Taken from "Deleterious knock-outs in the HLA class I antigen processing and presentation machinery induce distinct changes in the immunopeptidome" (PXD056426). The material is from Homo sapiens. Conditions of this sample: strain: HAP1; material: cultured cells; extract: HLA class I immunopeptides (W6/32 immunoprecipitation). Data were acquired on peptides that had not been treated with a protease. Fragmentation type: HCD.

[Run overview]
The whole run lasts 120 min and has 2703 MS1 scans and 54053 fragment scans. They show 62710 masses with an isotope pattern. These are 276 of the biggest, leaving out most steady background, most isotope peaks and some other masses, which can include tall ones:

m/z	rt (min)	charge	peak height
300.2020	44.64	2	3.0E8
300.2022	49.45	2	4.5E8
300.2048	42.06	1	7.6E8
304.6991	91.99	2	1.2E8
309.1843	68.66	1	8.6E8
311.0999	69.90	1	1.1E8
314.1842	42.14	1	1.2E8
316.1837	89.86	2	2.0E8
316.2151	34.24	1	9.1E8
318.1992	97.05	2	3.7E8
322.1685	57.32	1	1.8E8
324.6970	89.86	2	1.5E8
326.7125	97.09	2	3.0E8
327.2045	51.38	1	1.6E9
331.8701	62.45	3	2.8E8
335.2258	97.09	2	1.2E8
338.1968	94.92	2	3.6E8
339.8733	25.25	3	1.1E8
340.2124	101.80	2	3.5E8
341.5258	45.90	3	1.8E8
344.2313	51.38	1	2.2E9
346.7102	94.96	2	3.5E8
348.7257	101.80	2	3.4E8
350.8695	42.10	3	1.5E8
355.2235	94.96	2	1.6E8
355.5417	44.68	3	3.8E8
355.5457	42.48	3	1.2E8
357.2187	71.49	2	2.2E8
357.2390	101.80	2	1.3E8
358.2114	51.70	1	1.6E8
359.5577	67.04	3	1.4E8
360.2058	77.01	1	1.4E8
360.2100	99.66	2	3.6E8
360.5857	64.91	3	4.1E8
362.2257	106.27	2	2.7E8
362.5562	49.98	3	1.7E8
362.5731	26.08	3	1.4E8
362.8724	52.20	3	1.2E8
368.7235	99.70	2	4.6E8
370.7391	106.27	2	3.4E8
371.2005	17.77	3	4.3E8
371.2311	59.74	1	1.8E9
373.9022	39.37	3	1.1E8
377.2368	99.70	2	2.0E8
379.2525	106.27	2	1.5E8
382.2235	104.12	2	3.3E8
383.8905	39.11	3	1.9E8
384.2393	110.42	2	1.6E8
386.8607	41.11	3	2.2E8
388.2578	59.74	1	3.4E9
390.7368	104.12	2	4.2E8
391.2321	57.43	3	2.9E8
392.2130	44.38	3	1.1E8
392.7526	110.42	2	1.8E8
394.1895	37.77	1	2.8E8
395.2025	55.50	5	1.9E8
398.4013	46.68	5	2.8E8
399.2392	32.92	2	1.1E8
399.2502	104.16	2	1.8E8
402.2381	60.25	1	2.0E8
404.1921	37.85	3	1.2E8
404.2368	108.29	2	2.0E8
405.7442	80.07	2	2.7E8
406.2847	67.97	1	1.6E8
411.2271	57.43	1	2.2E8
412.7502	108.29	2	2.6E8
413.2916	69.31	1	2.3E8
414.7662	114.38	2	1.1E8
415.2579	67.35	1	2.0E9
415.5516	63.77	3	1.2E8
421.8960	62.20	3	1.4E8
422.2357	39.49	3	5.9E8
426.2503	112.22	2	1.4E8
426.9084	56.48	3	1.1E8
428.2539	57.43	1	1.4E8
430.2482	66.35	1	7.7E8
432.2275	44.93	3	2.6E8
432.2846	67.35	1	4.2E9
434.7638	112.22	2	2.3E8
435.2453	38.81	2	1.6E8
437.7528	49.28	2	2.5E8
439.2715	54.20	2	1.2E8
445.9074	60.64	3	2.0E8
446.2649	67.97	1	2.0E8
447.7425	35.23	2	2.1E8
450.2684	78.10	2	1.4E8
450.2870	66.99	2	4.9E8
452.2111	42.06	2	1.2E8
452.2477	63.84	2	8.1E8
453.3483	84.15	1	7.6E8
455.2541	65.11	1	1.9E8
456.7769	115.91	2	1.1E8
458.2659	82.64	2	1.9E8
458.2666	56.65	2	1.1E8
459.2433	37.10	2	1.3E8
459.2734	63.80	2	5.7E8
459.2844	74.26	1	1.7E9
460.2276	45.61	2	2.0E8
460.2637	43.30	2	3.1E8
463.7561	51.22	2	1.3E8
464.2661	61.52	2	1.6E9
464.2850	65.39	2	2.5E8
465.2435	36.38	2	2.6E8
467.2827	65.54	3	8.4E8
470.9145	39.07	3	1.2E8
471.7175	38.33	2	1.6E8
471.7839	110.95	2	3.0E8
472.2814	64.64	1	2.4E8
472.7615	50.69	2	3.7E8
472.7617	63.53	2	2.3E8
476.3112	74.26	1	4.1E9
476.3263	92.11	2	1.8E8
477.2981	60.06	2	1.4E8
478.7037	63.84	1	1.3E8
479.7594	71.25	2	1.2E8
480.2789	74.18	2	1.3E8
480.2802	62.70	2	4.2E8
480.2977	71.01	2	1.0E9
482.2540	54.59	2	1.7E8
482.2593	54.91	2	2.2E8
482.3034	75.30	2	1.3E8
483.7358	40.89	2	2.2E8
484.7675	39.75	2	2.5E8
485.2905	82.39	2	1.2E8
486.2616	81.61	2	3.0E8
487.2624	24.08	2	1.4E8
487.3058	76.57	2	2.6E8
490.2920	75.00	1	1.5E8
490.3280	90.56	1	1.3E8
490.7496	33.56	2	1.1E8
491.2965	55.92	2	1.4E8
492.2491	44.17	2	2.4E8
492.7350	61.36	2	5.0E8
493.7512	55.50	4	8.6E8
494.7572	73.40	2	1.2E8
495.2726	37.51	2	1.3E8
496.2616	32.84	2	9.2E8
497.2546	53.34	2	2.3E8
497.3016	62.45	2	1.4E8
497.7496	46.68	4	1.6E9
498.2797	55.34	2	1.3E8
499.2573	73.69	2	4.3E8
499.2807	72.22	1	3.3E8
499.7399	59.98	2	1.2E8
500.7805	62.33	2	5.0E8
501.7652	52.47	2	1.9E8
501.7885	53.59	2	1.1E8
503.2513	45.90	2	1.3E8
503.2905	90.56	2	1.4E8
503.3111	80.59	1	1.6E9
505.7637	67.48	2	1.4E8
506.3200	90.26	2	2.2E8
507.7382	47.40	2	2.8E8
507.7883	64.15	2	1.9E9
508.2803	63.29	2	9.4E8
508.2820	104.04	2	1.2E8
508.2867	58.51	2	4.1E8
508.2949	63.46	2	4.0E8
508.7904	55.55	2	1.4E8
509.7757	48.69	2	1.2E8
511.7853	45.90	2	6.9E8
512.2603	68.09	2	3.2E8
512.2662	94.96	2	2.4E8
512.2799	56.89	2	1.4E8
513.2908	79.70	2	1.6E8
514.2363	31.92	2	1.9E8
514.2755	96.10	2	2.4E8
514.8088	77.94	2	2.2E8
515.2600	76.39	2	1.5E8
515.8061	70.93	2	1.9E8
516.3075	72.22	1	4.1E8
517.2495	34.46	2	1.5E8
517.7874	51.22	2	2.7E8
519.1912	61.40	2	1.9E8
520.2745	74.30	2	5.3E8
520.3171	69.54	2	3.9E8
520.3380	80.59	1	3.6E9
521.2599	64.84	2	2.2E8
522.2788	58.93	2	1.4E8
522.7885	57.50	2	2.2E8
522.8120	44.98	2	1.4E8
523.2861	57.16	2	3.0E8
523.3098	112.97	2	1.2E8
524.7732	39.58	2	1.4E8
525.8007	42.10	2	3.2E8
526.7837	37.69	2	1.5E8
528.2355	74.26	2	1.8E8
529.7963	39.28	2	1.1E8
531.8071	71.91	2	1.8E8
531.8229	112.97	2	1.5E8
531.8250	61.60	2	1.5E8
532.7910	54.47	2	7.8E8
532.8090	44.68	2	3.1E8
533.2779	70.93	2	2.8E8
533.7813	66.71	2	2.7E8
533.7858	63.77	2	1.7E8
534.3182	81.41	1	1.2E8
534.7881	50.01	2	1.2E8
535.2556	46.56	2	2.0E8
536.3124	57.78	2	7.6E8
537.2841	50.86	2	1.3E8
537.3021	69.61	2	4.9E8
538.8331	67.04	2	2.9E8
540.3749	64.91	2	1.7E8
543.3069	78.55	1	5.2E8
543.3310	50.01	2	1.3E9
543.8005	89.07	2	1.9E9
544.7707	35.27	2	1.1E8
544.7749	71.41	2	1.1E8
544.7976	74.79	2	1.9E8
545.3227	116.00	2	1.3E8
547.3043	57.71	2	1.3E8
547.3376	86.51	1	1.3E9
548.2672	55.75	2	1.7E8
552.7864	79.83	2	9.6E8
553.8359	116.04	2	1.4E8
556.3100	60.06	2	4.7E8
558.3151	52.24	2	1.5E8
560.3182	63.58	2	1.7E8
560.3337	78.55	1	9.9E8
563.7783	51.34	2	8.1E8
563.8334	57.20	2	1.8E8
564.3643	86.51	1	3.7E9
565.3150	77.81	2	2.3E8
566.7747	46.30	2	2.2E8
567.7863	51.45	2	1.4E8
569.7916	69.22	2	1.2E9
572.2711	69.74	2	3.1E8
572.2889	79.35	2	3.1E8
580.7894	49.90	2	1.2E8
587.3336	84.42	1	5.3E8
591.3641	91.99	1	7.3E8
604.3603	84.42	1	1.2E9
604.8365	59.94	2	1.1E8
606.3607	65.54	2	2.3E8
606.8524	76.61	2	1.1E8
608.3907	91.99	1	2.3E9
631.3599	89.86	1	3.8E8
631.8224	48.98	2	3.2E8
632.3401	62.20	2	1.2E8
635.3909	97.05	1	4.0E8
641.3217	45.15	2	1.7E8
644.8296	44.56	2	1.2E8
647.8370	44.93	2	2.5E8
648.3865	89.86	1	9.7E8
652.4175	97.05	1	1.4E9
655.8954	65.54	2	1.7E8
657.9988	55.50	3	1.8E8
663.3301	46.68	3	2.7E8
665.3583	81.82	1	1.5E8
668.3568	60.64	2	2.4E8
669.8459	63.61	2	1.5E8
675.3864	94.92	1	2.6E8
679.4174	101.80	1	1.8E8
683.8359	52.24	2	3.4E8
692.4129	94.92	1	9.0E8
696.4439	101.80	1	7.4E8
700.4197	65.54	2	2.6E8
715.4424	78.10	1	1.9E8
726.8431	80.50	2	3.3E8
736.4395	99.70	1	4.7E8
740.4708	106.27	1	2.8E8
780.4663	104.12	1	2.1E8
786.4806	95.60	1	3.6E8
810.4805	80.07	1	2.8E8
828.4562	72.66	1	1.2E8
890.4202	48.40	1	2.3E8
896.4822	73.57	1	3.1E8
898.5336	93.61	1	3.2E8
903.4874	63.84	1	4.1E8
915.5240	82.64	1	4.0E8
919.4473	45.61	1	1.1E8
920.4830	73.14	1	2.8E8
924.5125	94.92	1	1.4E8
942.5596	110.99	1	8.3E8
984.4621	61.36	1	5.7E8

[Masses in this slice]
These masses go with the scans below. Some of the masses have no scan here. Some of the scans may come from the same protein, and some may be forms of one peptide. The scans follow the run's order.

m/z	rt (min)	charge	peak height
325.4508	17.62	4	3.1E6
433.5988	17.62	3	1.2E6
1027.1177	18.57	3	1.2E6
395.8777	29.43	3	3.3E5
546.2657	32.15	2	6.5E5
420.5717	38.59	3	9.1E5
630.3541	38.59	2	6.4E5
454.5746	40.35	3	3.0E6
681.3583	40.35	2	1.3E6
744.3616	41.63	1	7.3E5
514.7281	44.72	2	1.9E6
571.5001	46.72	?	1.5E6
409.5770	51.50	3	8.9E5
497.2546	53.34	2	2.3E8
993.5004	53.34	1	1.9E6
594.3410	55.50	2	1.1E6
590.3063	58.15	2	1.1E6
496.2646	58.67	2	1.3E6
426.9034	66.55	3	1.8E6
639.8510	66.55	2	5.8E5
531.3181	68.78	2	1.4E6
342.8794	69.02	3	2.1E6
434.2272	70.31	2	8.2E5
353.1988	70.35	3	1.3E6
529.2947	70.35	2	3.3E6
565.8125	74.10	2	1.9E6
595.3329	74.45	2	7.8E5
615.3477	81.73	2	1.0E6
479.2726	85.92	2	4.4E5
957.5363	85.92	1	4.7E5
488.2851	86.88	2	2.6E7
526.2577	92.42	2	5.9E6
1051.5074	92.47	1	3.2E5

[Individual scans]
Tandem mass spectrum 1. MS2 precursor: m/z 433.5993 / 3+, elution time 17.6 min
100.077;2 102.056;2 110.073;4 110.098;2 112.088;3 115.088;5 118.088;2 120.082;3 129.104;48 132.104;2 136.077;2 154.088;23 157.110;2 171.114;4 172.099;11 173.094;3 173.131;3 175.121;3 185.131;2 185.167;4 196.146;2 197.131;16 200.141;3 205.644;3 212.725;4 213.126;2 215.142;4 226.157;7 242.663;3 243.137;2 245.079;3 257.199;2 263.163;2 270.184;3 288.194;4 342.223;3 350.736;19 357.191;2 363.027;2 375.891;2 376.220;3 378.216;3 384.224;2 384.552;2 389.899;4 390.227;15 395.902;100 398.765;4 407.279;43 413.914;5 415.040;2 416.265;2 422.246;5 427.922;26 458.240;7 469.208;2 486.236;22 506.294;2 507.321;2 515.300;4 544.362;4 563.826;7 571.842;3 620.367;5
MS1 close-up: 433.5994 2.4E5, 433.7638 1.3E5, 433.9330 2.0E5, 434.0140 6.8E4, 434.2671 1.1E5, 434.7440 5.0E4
Plausible peptides:
1) REAELRKQRL | 99%
Source protein: Guanine nucleotide-binding protein-like 3 (GNL3, Q9BVP2)
Fragment annotation: 102.06 -> imm(E), 112.09 -> imm(R-NH3), 132.10 -> y1+, 342.22 -> y5-NH3++, 350.74 -> y5++, 357.19 -> b3+, 378.22 -> b6++, 398.77 -> y6-NH3++, 407.28 -> y6++, 416.27 -> y3+, 427.92 -> precursor-NH3+++, 458.24 -> a4+, 469.21 -> b4-NH3+, 486.24 -> b4+, 506.29 -> b8++, 507.32 -> y8++, 544.36 -> y4+, 571.84 -> y9++

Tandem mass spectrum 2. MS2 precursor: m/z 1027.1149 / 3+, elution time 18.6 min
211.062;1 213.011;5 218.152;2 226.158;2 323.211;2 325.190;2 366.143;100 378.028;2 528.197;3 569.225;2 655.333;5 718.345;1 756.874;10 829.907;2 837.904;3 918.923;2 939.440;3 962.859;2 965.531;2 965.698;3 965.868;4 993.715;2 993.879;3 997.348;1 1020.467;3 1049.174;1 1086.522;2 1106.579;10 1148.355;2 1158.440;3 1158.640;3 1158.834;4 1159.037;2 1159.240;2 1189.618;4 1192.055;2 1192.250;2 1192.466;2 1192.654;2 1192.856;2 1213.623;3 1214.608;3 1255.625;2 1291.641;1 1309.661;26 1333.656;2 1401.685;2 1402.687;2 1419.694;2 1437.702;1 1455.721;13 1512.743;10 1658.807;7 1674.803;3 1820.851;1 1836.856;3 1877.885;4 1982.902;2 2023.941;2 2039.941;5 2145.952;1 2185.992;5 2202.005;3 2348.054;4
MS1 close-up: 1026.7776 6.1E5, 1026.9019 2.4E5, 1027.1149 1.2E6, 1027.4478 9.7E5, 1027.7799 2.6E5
Plausible peptides: no peptide assigned

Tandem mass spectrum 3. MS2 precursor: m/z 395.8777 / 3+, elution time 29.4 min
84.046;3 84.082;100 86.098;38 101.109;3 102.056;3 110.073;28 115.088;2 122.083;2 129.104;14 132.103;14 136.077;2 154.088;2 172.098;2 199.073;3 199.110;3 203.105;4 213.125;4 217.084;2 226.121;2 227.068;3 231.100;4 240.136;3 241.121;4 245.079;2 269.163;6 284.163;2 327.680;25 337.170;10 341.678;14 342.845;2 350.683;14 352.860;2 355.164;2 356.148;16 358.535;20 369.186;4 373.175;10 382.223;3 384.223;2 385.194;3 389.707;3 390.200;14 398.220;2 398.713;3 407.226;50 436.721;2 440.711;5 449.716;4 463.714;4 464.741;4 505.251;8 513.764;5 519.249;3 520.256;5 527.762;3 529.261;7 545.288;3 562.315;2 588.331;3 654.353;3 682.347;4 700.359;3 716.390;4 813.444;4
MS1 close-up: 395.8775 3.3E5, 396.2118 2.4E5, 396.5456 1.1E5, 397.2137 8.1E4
Plausible peptides:
1) KEDPQRYHL | 99%
Source protein: Proline-rich protein 12 (PRR12, Q9ULL5)
Fragment annotation: 84.05 -> imm(E-H2O), 84.08 -> imm(K-NH3), 86.10 -> imm(L/I), 101.11 -> a1+, 102.06 -> imm(E), 110.07 -> imm(H), 132.10 -> y1+, 136.08 -> imm(Y), 217.08 -> int(ED-CO), 226.12 -> int(PQ), 227.07 -> int(ED-H2O), 240.14 -> b2-H2O+, 241.12 -> b2-NH3+, 245.08 -> int(ED), 269.16 -> y2+, 355.16 -> b3-H2O+, 356.15 -> b3-NH3+, 369.19 -> b6-NH3++, 373.18 -> b3+, 382.22 -> int(PQR), 390.20 -> precursor-NH3+++, 398.71 -> y6-NH3++, 407.23 -> y6++, 464.74 -> y7++, 519.25 -> b8-NH3++, 520.26 -> y8-H2O++, 527.76 -> b8++, 529.26 -> y8++, 545.29 -> int(PQRY), 588.33 -> y4+, 682.35 -> int(PQRYH), 716.39 -> y5+, 813.44 -> y6+

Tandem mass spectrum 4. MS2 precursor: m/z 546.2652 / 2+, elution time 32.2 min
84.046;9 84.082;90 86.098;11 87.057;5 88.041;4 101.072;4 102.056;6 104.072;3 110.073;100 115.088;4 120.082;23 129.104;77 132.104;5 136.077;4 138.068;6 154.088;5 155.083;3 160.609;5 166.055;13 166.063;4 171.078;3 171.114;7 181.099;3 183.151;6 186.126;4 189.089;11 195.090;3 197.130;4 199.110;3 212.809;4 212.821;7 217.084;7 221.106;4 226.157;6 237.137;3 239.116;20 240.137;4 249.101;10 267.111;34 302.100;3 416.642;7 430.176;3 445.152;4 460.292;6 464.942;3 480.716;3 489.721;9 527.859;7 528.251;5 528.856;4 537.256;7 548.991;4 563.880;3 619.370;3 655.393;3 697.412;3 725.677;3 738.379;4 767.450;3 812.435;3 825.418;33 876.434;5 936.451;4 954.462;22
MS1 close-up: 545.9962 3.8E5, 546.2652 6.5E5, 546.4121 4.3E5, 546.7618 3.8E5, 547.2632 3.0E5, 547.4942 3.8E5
Plausible peptides:
1) HESYDRTAL | 99%
Source protein: Mannosyl-oligosaccharide 1,2-alpha-mannosidase IB (MAN1A2, O60476)
Fragment annotation: 84.05 -> imm(E-H2O), 86.10 -> imm(L/I), 88.04 -> imm(D), 102.06 -> imm(E), 110.07 -> imm(H), 132.10 -> y1+, 136.08 -> imm(Y), 239.12 -> a2+, 249.10 -> b2-H2O+, 267.11 -> b2+, 460.29 -> y4+, 480.72 -> b8++, 537.26 -> precursor-H2O++, 738.38 -> y6+, 825.42 -> y7+, 936.45 -> y8-H2O+, 954.46 -> y8+

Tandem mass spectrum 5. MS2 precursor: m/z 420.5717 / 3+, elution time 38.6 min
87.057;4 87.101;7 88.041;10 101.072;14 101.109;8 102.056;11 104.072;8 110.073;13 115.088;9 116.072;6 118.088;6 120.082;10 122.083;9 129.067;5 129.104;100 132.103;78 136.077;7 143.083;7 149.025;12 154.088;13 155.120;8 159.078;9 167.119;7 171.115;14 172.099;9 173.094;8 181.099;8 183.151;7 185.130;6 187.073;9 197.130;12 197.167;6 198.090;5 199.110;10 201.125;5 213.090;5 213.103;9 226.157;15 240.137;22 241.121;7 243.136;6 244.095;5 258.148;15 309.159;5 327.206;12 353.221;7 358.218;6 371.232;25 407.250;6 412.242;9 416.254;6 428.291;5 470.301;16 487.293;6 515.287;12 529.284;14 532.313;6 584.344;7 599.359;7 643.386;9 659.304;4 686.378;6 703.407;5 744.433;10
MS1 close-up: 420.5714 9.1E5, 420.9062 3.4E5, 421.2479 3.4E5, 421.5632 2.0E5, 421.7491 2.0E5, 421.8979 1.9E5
Plausible peptides:
1) KEIVTDKQDAL | 99%
Source protein: Cyclin-dependent kinase 12 (CDK12, Q9NYV4)
Fragment annotation: 88.04 -> imm(D), 101.07 -> imm(Q), 101.11 -> a1+, 102.06 -> imm(E), 132.10 -> y1+, 185.13 -> y2-H2O+, 240.14 -> b2-H2O+, 241.12 -> b2-NH3+, 258.15 -> b2+, 353.22 -> b3-H2O+, 371.23 -> b3+, 470.30 -> b4+, 529.28 -> b9++, 686.38 -> b6+

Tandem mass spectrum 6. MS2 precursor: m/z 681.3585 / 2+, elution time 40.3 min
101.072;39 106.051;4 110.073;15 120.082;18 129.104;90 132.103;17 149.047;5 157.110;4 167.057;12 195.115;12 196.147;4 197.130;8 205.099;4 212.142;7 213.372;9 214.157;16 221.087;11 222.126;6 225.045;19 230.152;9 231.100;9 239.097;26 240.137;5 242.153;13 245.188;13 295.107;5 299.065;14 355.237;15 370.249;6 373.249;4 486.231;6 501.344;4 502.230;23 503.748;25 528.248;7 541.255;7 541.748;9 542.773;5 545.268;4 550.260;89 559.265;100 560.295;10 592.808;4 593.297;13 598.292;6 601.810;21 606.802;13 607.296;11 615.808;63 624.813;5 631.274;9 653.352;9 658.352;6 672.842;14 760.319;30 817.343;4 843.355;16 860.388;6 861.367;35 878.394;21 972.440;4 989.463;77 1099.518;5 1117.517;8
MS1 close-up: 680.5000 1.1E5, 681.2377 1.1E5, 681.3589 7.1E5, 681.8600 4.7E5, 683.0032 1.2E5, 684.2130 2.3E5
Plausible peptides:
1) RETDEETKQIL | 99%
Source protein: DNA-directed RNA polymerase III subunit RPC4 (POLR3D, P05423)
Fragment annotation: 101.07 -> imm(Q), 132.10 -> y1+, 212.14 -> int(TK-H2O), 214.16 -> int(QI-CO), 230.15 -> int(TK), 231.10 -> int(ET), 242.15 -> int(QI), 245.19 -> y2+, 355.24 -> y3-H2O+, 370.25 -> int(KQI), 373.25 -> y3+, 486.23 -> b8-H2O++, 501.34 -> y4+, 502.23 -> b4+, 550.26 -> b9-H2O++, 559.27 -> b9++, 606.80 -> b10-H2O++, 607.30 -> b10-NH3++, 615.81 -> b10++, 631.27 -> b5+, 672.84 -> precursor-NH3++, 760.32 -> b6+, 843.36 -> b7-H2O+, 861.37 -> b7+, 972.44 -> b8-NH3+, 989.46 -> b8+, 1099.52 -> b9-H2O+, 1117.52 -> b9+

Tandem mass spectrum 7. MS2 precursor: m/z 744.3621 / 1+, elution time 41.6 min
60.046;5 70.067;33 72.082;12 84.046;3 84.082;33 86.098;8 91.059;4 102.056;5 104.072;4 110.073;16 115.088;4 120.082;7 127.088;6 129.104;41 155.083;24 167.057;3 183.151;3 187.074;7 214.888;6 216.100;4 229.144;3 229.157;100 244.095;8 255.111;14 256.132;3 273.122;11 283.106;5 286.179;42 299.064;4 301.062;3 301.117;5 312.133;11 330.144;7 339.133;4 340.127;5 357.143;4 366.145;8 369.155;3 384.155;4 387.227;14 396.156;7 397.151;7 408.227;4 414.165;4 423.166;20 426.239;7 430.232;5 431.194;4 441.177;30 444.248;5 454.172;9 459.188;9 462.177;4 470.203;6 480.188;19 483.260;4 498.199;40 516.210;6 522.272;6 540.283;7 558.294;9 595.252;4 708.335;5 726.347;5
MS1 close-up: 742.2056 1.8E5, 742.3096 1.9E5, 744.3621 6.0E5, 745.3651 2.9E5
Plausible peptides:
1) GEGGGTGPL | 99%
Source protein: P3 protein (SLC10A3, P09131)
Fragment annotation: 70.07 -> imm(P), 84.05 -> imm(E-H2O), 86.10 -> imm(L/I), 102.06 -> imm(E), 127.09 -> int(GP-CO), 155.08 -> int(GP), 187.07 -> b2+, 216.10 -> a3+, 229.16 -> y2+, 244.10 -> b3+, 256.13 -> int(TGP), 273.12 -> a4+, 283.11 -> b4-H2O+, 286.18 -> y3+, 301.12 -> b4+, 340.13 -> b5-H2O+, 387.23 -> y4+, 426.24 -> y5-H2O+, 431.19 -> a6+, 441.18 -> b6-H2O+, 444.25 -> y5+, 459.19 -> b6+, 483.26 -> y6-H2O+, 498.20 -> b7-H2O+, 516.21 -> b7+, 540.28 -> y7-H2O+, 558.29 -> y7+, 595.25 -> b8-H2O+, 726.35 -> precursor-H2O+

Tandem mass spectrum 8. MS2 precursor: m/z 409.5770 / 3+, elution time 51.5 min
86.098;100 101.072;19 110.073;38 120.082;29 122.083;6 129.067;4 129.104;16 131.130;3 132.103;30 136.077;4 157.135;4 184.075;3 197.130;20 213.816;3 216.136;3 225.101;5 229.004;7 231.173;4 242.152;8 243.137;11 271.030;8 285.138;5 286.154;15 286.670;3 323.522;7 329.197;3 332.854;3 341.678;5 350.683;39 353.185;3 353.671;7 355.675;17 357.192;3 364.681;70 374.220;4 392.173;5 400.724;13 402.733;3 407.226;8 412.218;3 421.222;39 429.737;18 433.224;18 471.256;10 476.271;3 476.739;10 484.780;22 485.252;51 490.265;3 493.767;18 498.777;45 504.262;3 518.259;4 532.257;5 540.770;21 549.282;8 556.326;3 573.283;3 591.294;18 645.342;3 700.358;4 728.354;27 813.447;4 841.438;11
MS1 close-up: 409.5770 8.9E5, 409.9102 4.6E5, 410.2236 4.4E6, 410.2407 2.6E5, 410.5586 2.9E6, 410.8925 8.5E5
Plausible peptides:
1) REAQVKFHVL | 99%
Source protein: Chromodomain-helicase-DNA-binding protein 3 (CHD3, Q12873)
Fragment annotation: 86.10 -> imm(L/I), 101.07 -> imm(Q), 110.07 -> imm(H), 120.08 -> imm(F), 132.10 -> y1+, 231.17 -> y2+, 285.14 -> int(FH), 286.15 -> b2+, 329.20 -> a3+, 357.19 -> b3+, 485.25 -> b4+, 490.27 -> b8-NH3++, 498.78 -> b8++
Further peaks fit a co-eluting peptide: REFASHLQQL (3+, m/z 410.22): 433.22 -> b3+, 504.26 -> b4+, 591.29 -> b5+, 728.35 -> b6+, 841.44 -> b7+

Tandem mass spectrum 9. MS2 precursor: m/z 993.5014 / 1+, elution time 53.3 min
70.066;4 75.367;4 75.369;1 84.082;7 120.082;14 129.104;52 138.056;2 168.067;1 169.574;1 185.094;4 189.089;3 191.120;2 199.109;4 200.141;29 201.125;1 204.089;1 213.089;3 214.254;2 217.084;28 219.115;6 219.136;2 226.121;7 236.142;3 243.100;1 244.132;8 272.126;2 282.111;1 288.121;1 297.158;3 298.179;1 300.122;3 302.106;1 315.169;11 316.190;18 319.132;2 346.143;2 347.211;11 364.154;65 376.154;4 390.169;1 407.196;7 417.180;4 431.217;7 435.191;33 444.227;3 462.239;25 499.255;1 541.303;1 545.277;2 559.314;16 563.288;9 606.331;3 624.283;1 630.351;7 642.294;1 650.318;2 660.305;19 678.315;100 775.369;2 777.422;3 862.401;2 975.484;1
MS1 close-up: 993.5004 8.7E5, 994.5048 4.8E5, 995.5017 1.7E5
Plausible peptides:
1) SEFAKDPSL | 99%
Source protein: Protein regulator of cytokinesis 1 (PRC1, O43663)
Fragment annotation: 70.07 -> imm(P), 84.08 -> imm(K-NH3), 120.08 -> imm(F), 185.09 -> int(PS), 189.09 -> a2+, 191.12 -> int(FA-CO), 200.14 -> int(AK), 201.13 -> y2-H2O+, 213.09 -> int(DP), 217.08 -> b2+, 219.12 -> int(FA), 219.14 -> y2+, 244.13 -> int(KD), 282.11 -> int(DPS-H2O), 298.18 -> y3-H2O+, 300.12 -> int(DPS), 315.17 -> int(AKD), 316.19 -> y3+, 347.21 -> int(FAK), 364.15 -> b3+, 407.20 -> a4+, 417.18 -> b4-H2O+, 431.22 -> y4+, 435.19 -> b4+, 462.24 -> int(FAKD), 541.30 -> y5-H2O+, 545.28 -> b5-H2O+, 559.31 -> y5+, 563.29 -> b5+, 630.35 -> y6+, 650.32 -> a6+, 660.31 -> b6-H2O+, 678.32 -> b6+, 775.37 -> b7+, 777.42 -> y7+, 862.40 -> b8+, 975.48 -> precursor-H2O+

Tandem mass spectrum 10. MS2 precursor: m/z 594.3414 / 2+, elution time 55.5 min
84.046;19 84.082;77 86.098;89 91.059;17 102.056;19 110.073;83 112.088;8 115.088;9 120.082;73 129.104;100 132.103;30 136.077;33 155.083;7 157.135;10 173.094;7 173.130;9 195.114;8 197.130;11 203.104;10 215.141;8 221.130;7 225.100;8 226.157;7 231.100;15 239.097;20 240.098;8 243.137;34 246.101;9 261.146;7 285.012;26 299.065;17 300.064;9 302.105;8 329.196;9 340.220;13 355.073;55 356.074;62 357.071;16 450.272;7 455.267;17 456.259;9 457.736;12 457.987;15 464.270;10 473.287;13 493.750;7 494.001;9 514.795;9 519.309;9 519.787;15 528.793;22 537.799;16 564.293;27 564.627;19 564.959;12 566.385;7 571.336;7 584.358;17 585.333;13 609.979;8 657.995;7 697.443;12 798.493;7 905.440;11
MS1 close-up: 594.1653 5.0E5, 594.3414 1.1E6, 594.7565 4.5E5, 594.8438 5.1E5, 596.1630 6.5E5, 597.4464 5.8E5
Plausible peptides:
1) REIGKLTEEL | 99%
Source protein: Basic leucine zipper transcriptional factor ATF-like 3 (BATF3, Q9NR55)
Fragment annotation: 84.05 -> imm(E-H2O), 84.08 -> imm(K-NH3), 86.10 -> imm(L/I), 102.06 -> imm(E), 112.09 -> imm(R-NH3), 132.10 -> y1+, 243.14 -> y2-H2O+, 261.15 -> y2+, 340.22 -> b6-H2O++, 455.27 -> b8-H2O++, 456.26 -> b4+, 464.27 -> b8++, 519.79 -> b9-H2O++, 528.79 -> b9++, 584.36 -> b5+, 585.33 -> precursor-H2O++, 697.44 -> b6+, 798.49 -> b7+

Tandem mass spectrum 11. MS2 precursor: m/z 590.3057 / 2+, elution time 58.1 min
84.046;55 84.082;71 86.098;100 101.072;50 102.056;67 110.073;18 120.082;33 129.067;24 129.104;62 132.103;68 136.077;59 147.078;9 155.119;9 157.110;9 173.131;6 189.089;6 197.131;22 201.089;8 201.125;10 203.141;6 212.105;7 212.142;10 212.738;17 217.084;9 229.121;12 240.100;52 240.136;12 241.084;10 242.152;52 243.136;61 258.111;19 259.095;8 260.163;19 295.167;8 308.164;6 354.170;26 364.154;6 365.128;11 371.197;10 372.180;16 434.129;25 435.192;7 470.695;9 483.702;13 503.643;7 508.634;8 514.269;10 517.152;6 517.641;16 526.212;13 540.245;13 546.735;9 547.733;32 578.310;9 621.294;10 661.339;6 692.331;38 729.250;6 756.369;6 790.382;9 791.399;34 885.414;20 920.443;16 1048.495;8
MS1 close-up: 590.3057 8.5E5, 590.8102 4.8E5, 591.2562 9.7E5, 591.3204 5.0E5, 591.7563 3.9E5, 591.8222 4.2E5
Plausible peptides:
1) KEYEAAVEQL | 99%
Source protein: ATPase family AAA domain-containing protein 3A (ATAD3A, Q9NVI7) (or a close relative)
Fragment annotation: 84.05 -> imm(E-H2O), 84.08 -> imm(K-NH3), 86.10 -> imm(L/I), 101.07 -> imm(Q), 102.06 -> imm(E), 132.10 -> y1+, 136.08 -> imm(Y), 240.14 -> b2-H2O+, 242.15 -> y2-H2O+, 243.14 -> y2-NH3+, 260.16 -> y2+, 364.15 -> int(YEA), 371.20 -> y3-H2O+, 372.18 -> y3-NH3+, 435.19 -> int(YEAA), 621.29 -> b5+, 692.33 -> b6+, 791.40 -> b7+, 920.44 -> b8+, 1048.50 -> b9+

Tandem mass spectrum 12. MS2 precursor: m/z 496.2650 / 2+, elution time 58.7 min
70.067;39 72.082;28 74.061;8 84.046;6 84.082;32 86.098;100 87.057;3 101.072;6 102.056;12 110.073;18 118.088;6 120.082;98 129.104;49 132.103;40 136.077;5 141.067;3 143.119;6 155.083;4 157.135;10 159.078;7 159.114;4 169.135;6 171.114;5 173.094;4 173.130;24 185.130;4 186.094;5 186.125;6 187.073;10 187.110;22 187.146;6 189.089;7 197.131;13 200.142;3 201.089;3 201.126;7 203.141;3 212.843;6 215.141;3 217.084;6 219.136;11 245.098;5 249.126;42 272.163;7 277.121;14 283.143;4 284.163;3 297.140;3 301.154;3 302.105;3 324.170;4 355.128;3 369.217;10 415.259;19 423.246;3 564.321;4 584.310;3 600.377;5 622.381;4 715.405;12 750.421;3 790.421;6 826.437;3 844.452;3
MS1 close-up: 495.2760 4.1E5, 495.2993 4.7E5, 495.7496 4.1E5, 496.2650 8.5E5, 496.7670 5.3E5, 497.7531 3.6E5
Plausible peptides:
1) FEDGKPVSL | 99%
Source protein: Xylosyl- and glucuronyltransferase LARGE1 (LARGE1, O95461)
Fragment annotation: 70.07 -> imm(P), 72.08 -> imm(V), 84.05 -> imm(E-H2O), 84.08 -> imm(K-NH3), 86.10 -> imm(L/I), 102.06 -> imm(E), 120.08 -> imm(F), 132.10 -> y1+, 159.11 -> int(VS-CO), 169.14 -> int(PV-CO), 186.13 -> int(GK), 187.11 -> int(VS), 197.13 -> int(PV), 201.13 -> y2-H2O+, 219.14 -> y2+, 249.13 -> a2+, 277.12 -> b2+, 284.16 -> int(PVS), 301.15 -> int(DGK), 302.11 -> int(EDG), 415.26 -> y4+, 600.38 -> y6+, 715.41 -> y7+, 826.44 -> y8-H2O+, 844.45 -> y8+

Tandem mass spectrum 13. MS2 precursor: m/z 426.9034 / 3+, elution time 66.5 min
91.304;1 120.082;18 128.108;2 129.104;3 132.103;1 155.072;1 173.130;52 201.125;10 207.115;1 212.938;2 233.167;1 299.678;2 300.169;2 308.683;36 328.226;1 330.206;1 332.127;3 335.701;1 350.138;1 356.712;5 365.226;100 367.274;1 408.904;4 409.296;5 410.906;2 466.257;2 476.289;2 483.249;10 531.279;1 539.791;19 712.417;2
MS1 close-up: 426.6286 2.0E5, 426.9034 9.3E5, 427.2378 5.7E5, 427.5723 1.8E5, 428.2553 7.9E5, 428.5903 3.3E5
Plausible peptides:
1) SLFSDPRSTRL | 99%
Source protein: Protein zer-1 homolog (ZER1, Q7Z7L7)
Fragment annotation: 120.08 -> imm(F), 132.10 -> y1+, 173.13 -> a2+, 201.13 -> b2+, 332.13 -> int(FSD-H2O), 350.14 -> int(FSD), 356.71 -> y6-NH3++, 365.23 -> y6++, 466.26 -> y8++, 476.29 -> y4+, 531.28 -> y9-NH3++, 539.79 -> y9++, 712.42 -> y6-NH3+

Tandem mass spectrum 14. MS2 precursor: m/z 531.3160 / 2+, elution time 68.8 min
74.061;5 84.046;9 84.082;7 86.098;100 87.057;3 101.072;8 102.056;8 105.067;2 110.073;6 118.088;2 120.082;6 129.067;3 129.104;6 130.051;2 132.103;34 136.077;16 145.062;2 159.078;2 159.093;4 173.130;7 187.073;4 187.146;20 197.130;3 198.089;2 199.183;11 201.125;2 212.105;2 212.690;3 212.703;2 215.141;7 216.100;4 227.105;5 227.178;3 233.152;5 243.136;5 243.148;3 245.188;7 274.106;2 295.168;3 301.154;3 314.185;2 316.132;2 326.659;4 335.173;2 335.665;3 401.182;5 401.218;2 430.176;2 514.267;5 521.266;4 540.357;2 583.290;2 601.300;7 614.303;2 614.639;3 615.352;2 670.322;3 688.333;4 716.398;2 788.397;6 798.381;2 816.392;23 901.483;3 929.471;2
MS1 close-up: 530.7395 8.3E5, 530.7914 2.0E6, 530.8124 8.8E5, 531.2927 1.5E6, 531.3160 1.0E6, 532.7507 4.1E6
Plausible peptides: no peptide assigned

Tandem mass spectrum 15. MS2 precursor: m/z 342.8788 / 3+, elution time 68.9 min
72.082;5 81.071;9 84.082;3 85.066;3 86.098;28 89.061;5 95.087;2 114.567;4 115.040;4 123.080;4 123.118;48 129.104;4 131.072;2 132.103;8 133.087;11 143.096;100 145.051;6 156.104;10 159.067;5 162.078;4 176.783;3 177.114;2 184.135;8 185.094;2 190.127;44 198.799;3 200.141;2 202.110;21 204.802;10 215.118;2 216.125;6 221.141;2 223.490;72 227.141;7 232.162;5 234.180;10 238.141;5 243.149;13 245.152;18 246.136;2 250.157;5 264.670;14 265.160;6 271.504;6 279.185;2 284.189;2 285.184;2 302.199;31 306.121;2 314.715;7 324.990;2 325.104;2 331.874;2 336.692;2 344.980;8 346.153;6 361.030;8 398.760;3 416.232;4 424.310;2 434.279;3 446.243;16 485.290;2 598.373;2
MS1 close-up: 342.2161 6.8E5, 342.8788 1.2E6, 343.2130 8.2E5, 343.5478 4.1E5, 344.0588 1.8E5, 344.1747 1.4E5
Plausible peptides: none found

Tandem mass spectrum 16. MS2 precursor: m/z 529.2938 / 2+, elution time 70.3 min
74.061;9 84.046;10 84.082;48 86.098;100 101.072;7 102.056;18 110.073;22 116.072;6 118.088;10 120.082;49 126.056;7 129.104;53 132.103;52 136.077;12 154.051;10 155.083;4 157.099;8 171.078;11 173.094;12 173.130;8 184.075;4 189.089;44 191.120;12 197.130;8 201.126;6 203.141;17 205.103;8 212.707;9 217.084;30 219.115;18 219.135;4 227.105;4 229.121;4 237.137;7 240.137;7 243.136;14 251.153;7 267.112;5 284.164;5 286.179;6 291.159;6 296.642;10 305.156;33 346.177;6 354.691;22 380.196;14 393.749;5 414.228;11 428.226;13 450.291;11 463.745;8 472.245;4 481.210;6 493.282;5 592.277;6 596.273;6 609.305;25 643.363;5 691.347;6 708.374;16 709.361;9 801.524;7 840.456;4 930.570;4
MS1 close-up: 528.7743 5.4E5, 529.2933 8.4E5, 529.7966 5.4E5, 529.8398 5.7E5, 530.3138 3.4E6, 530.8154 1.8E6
Plausible peptides:
1) KEDVHVFAL | 99%
Source protein: DNA-directed primase/polymerase protein (PRIMPOL, Q96LW4)
Fragment annotation: 84.05 -> imm(E-H2O), 84.08 -> imm(K-NH3), 86.10 -> imm(L/I), 102.06 -> imm(E), 110.07 -> imm(H), 120.08 -> imm(F), 132.10 -> y1+, 191.12 -> int(FA-CO), 203.14 -> y2+, 219.12 -> int(FA), 237.14 -> int(VH), 240.14 -> b2-H2O+, 296.64 -> b5-NH3++, 305.16 -> b5++, 346.18 -> b6-NH3++, 354.69 -> b6++, 428.23 -> b7++, 463.75 -> b8++, 472.25 -> b4+, 481.21 -> int(EDVH), 592.28 -> b5-NH3+, 609.31 -> b5+, 691.35 -> b6-NH3+, 708.37 -> b6+

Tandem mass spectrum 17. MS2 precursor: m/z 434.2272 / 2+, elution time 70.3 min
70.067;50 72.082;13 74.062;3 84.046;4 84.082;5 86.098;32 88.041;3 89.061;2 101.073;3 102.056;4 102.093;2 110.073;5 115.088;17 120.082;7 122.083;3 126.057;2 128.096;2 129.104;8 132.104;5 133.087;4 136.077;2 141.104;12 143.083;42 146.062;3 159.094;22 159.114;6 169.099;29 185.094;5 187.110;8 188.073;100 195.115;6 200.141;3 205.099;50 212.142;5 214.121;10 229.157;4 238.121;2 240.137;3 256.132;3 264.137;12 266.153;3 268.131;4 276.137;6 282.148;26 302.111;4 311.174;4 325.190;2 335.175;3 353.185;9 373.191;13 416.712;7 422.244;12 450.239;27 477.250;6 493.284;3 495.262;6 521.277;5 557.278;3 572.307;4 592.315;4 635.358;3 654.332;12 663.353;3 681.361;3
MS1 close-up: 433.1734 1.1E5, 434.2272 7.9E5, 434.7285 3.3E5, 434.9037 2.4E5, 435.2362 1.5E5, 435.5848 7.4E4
Plausible peptides:
1) AAAPPSPAW | 99%
Source protein: Krueppel-like factor 13 (KLF13, Q9Y2Y9)
Fragment annotation: 70.07 -> imm(P), 115.09 -> a2+, 143.08 -> b2+, 159.09 -> imm(W), 205.10 -> y1+, 214.12 -> b3+, 238.12 -> int(SPA-H2O), 240.14 -> int(AAP), 256.13 -> int(SPA), 264.14 -> int(PPS-H2O), 266.15 -> int(APP), 276.14 -> y2+, 282.15 -> int(PPS), 311.17 -> b4+, 353.19 -> int(APPS), 373.19 -> y3+, 450.24 -> int(PPSPA), 477.25 -> b6-H2O+, 495.26 -> b6+, 557.28 -> y5+, 592.32 -> b7+, 635.36 -> a8+, 654.33 -> y6+, 663.35 -> b8+

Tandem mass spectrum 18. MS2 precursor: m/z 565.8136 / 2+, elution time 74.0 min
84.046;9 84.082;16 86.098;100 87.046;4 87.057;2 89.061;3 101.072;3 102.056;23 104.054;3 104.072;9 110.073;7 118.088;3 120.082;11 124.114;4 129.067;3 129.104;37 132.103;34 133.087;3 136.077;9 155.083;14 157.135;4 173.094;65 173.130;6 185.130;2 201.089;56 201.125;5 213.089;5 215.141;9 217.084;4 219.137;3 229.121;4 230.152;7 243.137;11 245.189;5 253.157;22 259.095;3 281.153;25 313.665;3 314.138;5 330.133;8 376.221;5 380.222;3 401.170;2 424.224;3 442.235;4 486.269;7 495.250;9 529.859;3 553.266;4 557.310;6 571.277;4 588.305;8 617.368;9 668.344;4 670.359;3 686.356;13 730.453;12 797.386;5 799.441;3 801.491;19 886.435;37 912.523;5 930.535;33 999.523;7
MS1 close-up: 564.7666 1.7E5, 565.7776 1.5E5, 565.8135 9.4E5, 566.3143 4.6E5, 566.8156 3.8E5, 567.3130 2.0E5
Plausible peptides:
1) AEEALRTDIL | 99%
Source protein: F-box/SPRY domain-containing protein 1 (FBXO45, P0C2W1)
Fragment annotation: 84.05 -> imm(E-H2O), 86.10 -> imm(L/I), 102.06 -> imm(E), 132.10 -> y1+, 157.14 -> int(AL-CO), 173.09 -> a2+, 185.13 -> int(AL), 201.09 -> b2+, 201.13 -> int(DI-CO), 217.08 -> int(TD), 229.12 -> int(DI), 245.19 -> y2+, 259.10 -> int(EE), 330.13 -> b3+, 401.17 -> b4+, 486.27 -> int(LRTD), 617.37 -> y5+, 670.36 -> b6+, 730.45 -> y6+, 801.49 -> y7+, 886.44 -> b8+, 912.52 -> y8-H2O+, 930.54 -> y8+, 999.52 -> b9+

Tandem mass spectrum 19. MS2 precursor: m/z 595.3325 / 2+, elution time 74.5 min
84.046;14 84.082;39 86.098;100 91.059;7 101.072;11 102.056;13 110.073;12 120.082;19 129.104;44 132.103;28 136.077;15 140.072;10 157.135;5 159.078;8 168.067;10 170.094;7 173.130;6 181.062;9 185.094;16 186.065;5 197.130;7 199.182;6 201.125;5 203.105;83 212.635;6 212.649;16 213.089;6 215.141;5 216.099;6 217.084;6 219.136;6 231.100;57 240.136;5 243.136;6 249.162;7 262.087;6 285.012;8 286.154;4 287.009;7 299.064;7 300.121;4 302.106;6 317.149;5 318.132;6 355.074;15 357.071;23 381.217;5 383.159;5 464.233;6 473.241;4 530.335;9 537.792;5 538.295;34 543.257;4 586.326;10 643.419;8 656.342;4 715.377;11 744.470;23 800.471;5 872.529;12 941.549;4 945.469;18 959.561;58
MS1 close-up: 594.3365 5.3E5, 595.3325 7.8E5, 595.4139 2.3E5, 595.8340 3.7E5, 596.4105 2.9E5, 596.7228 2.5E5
Plausible peptides:
1) TESQTLREIL | 99%
Source protein: Zinc finger protein 462 (ZNF462, Q96JM2)
Fragment annotation: 84.05 -> imm(E-H2O), 86.10 -> imm(L/I), 101.07 -> imm(Q), 102.06 -> imm(E), 132.10 -> y1+, 197.13 -> int(TL-H2O), 203.11 -> a2+, 213.09 -> b2-H2O+, 215.14 -> int(TL), 216.10 -> int(SQ), 217.08 -> int(ES), 231.10 -> b2+, 243.14 -> int(EI), 286.15 -> int(RE), 300.12 -> b3-H2O+, 317.15 -> int(SQT), 318.13 -> b3+, 464.23 -> b8-H2O++, 473.24 -> b8++, 530.34 -> y4+, 586.33 -> precursor-H2O++, 643.42 -> y5+, 744.47 -> y6+, 872.53 -> y7+, 941.55 -> y8-H2O+, 945.47 -> b8+, 959.56 -> y8+

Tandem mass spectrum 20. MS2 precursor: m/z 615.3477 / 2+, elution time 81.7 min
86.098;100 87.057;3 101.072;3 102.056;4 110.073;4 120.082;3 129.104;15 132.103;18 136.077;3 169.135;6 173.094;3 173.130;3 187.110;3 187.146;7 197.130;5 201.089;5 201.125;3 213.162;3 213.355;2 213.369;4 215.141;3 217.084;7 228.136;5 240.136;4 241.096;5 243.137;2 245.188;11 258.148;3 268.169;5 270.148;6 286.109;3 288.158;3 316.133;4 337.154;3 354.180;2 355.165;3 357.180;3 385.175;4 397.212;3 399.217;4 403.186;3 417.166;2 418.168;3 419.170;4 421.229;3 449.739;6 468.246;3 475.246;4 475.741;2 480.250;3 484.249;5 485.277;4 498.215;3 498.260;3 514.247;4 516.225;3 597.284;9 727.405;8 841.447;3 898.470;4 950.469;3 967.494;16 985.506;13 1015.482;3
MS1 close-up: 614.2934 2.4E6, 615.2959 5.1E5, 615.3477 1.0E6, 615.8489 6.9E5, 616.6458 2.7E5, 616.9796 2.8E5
Plausible peptides:
1) KENLELNGSIL | 99%
Source protein: Protein regulator of cytokinesis 1 (PRC1, O43663)
Fragment annotation: 86.10 -> imm(L/I), 87.06 -> imm(N), 102.06 -> imm(E), 132.10 -> y1+, 173.13 -> int(SI-CO), 201.13 -> int(SI), 215.14 -> int(LE-CO), 228.14 -> int(NL), 240.14 -> b2-H2O+, 243.14 -> int(LE), 245.19 -> y2+, 258.15 -> b2+, 354.18 -> b3-H2O+, 355.17 -> b3-NH3+, 357.18 -> int(ENL), 421.23 -> b7++, 449.74 -> b8++, 468.25 -> b4-NH3+, 484.25 -> b9-H2O++, 485.28 -> b4+, 727.41 -> b6+, 841.45 -> b7+, 898.47 -> b8+, 967.49 -> b9-H2O+, 985.51 -> b9+

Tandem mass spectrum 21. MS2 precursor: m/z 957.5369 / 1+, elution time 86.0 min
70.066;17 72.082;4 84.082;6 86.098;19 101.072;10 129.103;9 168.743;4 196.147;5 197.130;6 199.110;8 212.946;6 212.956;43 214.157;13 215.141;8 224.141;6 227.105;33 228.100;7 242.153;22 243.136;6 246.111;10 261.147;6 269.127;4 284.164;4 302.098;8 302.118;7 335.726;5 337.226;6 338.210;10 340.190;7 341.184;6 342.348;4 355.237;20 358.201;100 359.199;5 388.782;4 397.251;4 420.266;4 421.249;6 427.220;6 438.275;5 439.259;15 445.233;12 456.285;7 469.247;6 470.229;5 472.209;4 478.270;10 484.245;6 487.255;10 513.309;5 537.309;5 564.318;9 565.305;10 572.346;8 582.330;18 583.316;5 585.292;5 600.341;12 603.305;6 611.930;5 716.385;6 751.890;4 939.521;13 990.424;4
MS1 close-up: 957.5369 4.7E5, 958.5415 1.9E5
Plausible peptides:
1) QLLTGSPEL | 99%
Source protein: m7GpppX diphosphatase (DCPS, Q96C86)
Fragment annotation: 70.07 -> imm(P), 86.10 -> imm(L/I), 101.07 -> a1+, 197.13 -> int(LT-H2O), 199.11 -> int(PE-CO), 214.16 -> a2+, 215.14 -> int(LT), 227.11 -> int(PE), 228.10 -> int(TGS-H2O), 242.15 -> b2+, 243.14 -> y2-H2O+, 246.11 -> int(TGS), 261.15 -> y2+, 340.19 -> y3-H2O+, 355.24 -> b3+, 358.20 -> y3+, 359.20 -> int(LTGS), 427.22 -> y4-H2O+, 438.28 -> b4-H2O+, 439.26 -> b4-NH3+, 445.23 -> y4+, 456.29 -> b4+, 484.25 -> y5-H2O+, 513.31 -> b5+, 572.35 -> a6+, 582.33 -> b6-H2O+, 583.32 -> b6-NH3+, 585.29 -> y6-H2O+, 600.34 -> b6+, 603.31 -> y6+, 716.39 -> y7+, 939.52 -> precursor-H2O+

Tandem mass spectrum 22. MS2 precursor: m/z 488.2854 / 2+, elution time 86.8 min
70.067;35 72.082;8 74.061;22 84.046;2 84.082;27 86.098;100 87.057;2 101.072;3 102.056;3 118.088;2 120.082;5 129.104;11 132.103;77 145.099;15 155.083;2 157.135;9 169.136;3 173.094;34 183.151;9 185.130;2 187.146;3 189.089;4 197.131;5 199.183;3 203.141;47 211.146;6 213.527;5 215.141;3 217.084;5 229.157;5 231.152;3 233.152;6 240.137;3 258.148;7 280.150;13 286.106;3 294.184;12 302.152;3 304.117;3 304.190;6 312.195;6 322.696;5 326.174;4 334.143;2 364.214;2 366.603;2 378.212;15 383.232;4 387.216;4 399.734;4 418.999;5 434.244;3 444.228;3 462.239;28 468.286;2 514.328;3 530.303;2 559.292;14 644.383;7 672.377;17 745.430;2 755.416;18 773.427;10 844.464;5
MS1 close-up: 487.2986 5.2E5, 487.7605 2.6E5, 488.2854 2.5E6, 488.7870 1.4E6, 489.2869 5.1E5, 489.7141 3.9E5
Plausible peptides:
1) KEGFPITAI | 60%
2) KEGFPITAL | 40%
I/L variants: identical fragment masses.
Source protein: Cyclin-dependent kinase 12 (CDK12, Q9NYV4) (or a close relative)
Fragment annotation (best match): 70.07 -> imm(P), 74.06 -> imm(T), 84.05 -> imm(E-H2O), 84.08 -> imm(K-NH3), 86.10 -> imm(L/I), 102.06 -> imm(E), 120.08 -> imm(F), 132.10 -> y1+, 145.10 -> int(TA-CO), 155.08 -> int(TA-H2O), 173.09 -> int(TA), 183.15 -> int(PI-CO), 185.13 -> y2-H2O+, 187.15 -> int(IT-CO), 197.13 -> int(IT-H2O), 203.14 -> y2+, 211.15 -> int(PI), 215.14 -> int(IT), 240.14 -> b2-H2O+, 258.15 -> b2+, 280.15 -> b5++, 294.18 -> int(PIT-H2O), 302.15 -> int(GFP), 304.19 -> y3+, 312.20 -> int(PIT), 334.14 -> int(EGF), 378.21 -> b7-H2O++, 383.23 -> int(PITA), 387.22 -> b7++, 434.24 -> a4+, 444.23 -> b4-H2O+, 462.24 -> b4+, 514.33 -> y5+, 559.29 -> b5+, 644.38 -> a6+, 672.38 -> b6+, 745.43 -> a7+, 755.42 -> b7-H2O+, 773.43 -> b7+, 844.46 -> b8+

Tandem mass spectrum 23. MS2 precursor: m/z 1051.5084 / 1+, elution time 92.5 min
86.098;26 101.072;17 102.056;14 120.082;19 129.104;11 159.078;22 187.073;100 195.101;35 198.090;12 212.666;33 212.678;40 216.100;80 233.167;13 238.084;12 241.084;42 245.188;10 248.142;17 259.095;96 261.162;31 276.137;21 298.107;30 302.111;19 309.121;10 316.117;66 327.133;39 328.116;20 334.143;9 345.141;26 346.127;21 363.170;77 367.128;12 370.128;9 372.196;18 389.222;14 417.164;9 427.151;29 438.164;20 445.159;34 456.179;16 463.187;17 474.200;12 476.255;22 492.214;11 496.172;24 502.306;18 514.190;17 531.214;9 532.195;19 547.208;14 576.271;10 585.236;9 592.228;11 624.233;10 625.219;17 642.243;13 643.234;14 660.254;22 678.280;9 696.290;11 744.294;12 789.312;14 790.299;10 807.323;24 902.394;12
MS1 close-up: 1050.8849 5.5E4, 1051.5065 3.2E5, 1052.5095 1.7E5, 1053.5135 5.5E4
Plausible peptides:
1) GEEESQFLL | 99%
Source protein: Ubiquitin carboxyl-terminal hydrolase 34 (USP34, Q70CQ2)
Fragment annotation: 86.10 -> imm(L/I), 101.07 -> imm(Q), 102.06 -> imm(E), 120.08 -> imm(F), 159.08 -> a2+, 187.07 -> b2+, 245.19 -> y2+, 316.12 -> b3+, 327.13 -> int(ESQ-H2O), 328.12 -> int(EES-H2O), 345.14 -> int(ESQ), 346.13 -> int(EES), 363.17 -> int(SQF), 389.22 -> int(QFL), 417.16 -> a4+, 427.15 -> b4-H2O+, 445.16 -> b4+, 476.26 -> int(SQFL), 492.21 -> int(ESQF), 502.31 -> y4-H2O+, 532.20 -> b5+, 642.24 -> b6-H2O+, 660.25 -> b6+, 789.31 -> b7-H2O+, 790.30 -> b7-NH3+, 807.32 -> b7+, 902.39 -> b8-H2O+

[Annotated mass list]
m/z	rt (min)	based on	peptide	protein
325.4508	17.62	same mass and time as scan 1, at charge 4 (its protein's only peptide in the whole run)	REAELRKQRL	GNL3 (rests on one peptide)
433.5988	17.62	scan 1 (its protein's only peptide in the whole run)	REAELRKQRL	GNL3 (rests on one peptide)
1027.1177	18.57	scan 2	not assigned	-
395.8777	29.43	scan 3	KEDPQRYHL	PRR12
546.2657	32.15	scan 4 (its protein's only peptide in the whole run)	HESYDRTAL	MAN1A2 (rests on one peptide)
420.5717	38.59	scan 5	KEIVTDKQDAL	CDK12
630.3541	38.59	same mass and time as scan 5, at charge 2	KEIVTDKQDAL	CDK12
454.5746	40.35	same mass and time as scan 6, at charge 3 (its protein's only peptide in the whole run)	RETDEETKQIL	POLR3D (rests on one peptide)
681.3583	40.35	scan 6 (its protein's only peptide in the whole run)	RETDEETKQIL	POLR3D (rests on one peptide)
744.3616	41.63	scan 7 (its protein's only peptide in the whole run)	GEGGGTGPL	SLC10A3 (rests on one peptide)
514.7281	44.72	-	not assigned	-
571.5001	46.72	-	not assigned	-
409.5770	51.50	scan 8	REAQVKFHVL	CHD3
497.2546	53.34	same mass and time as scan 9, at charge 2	SEFAKDPSL	PRC1
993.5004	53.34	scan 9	SEFAKDPSL	PRC1
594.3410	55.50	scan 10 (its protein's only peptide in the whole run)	REIGKLTEEL	BATF3 (rests on one peptide)
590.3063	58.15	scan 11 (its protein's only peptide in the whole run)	KEYEAAVEQL	ATAD3A (or a close relative) (rests on one peptide)
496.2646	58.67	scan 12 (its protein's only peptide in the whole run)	FEDGKPVSL	LARGE1 (rests on one peptide)
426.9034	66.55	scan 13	SLFSDPRSTRL	ZER1
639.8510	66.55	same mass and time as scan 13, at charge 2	SLFSDPRSTRL	ZER1
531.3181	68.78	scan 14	not assigned	-
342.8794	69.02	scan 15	not assigned	-
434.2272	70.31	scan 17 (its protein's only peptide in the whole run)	AAAPPSPAW	KLF13 (rests on one peptide)
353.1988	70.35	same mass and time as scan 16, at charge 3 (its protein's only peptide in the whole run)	KEDVHVFAL	PRIMPOL (rests on one peptide)
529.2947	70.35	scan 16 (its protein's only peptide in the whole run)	KEDVHVFAL	PRIMPOL (rests on one peptide)
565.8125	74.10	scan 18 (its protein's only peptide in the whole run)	AEEALRTDIL	FBXO45 (rests on one peptide)
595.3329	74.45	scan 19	TESQTLREIL	ZNF462
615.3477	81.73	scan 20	KENLELNGSIL	PRC1
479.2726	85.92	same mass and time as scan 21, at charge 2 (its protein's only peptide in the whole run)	QLLTGSPEL	DCPS (rests on one peptide)
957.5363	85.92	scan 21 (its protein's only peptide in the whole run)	QLLTGSPEL	DCPS (rests on one peptide)
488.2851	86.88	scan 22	KEGFPITAI (I or L uncertain)	CDK12 (or a close relative)
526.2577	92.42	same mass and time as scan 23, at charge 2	GEEESQFLL	USP34
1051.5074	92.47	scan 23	GEEESQFLL	USP34

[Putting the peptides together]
- Scans 5 and 22: 2 peptides of Cyclin-dependent kinase 12 (CDK12, Q9NYV4). These scans cover residues 764-772 and 790-800 of its 1490 residues. 1 of the peptides could also come from a close relative.
- Scans 9 and 20: 2 peptides of Protein regulator of cytokinesis 1 (PRC1, O43663). These scans cover residues 546-556 and 580-588 of its 620 residues.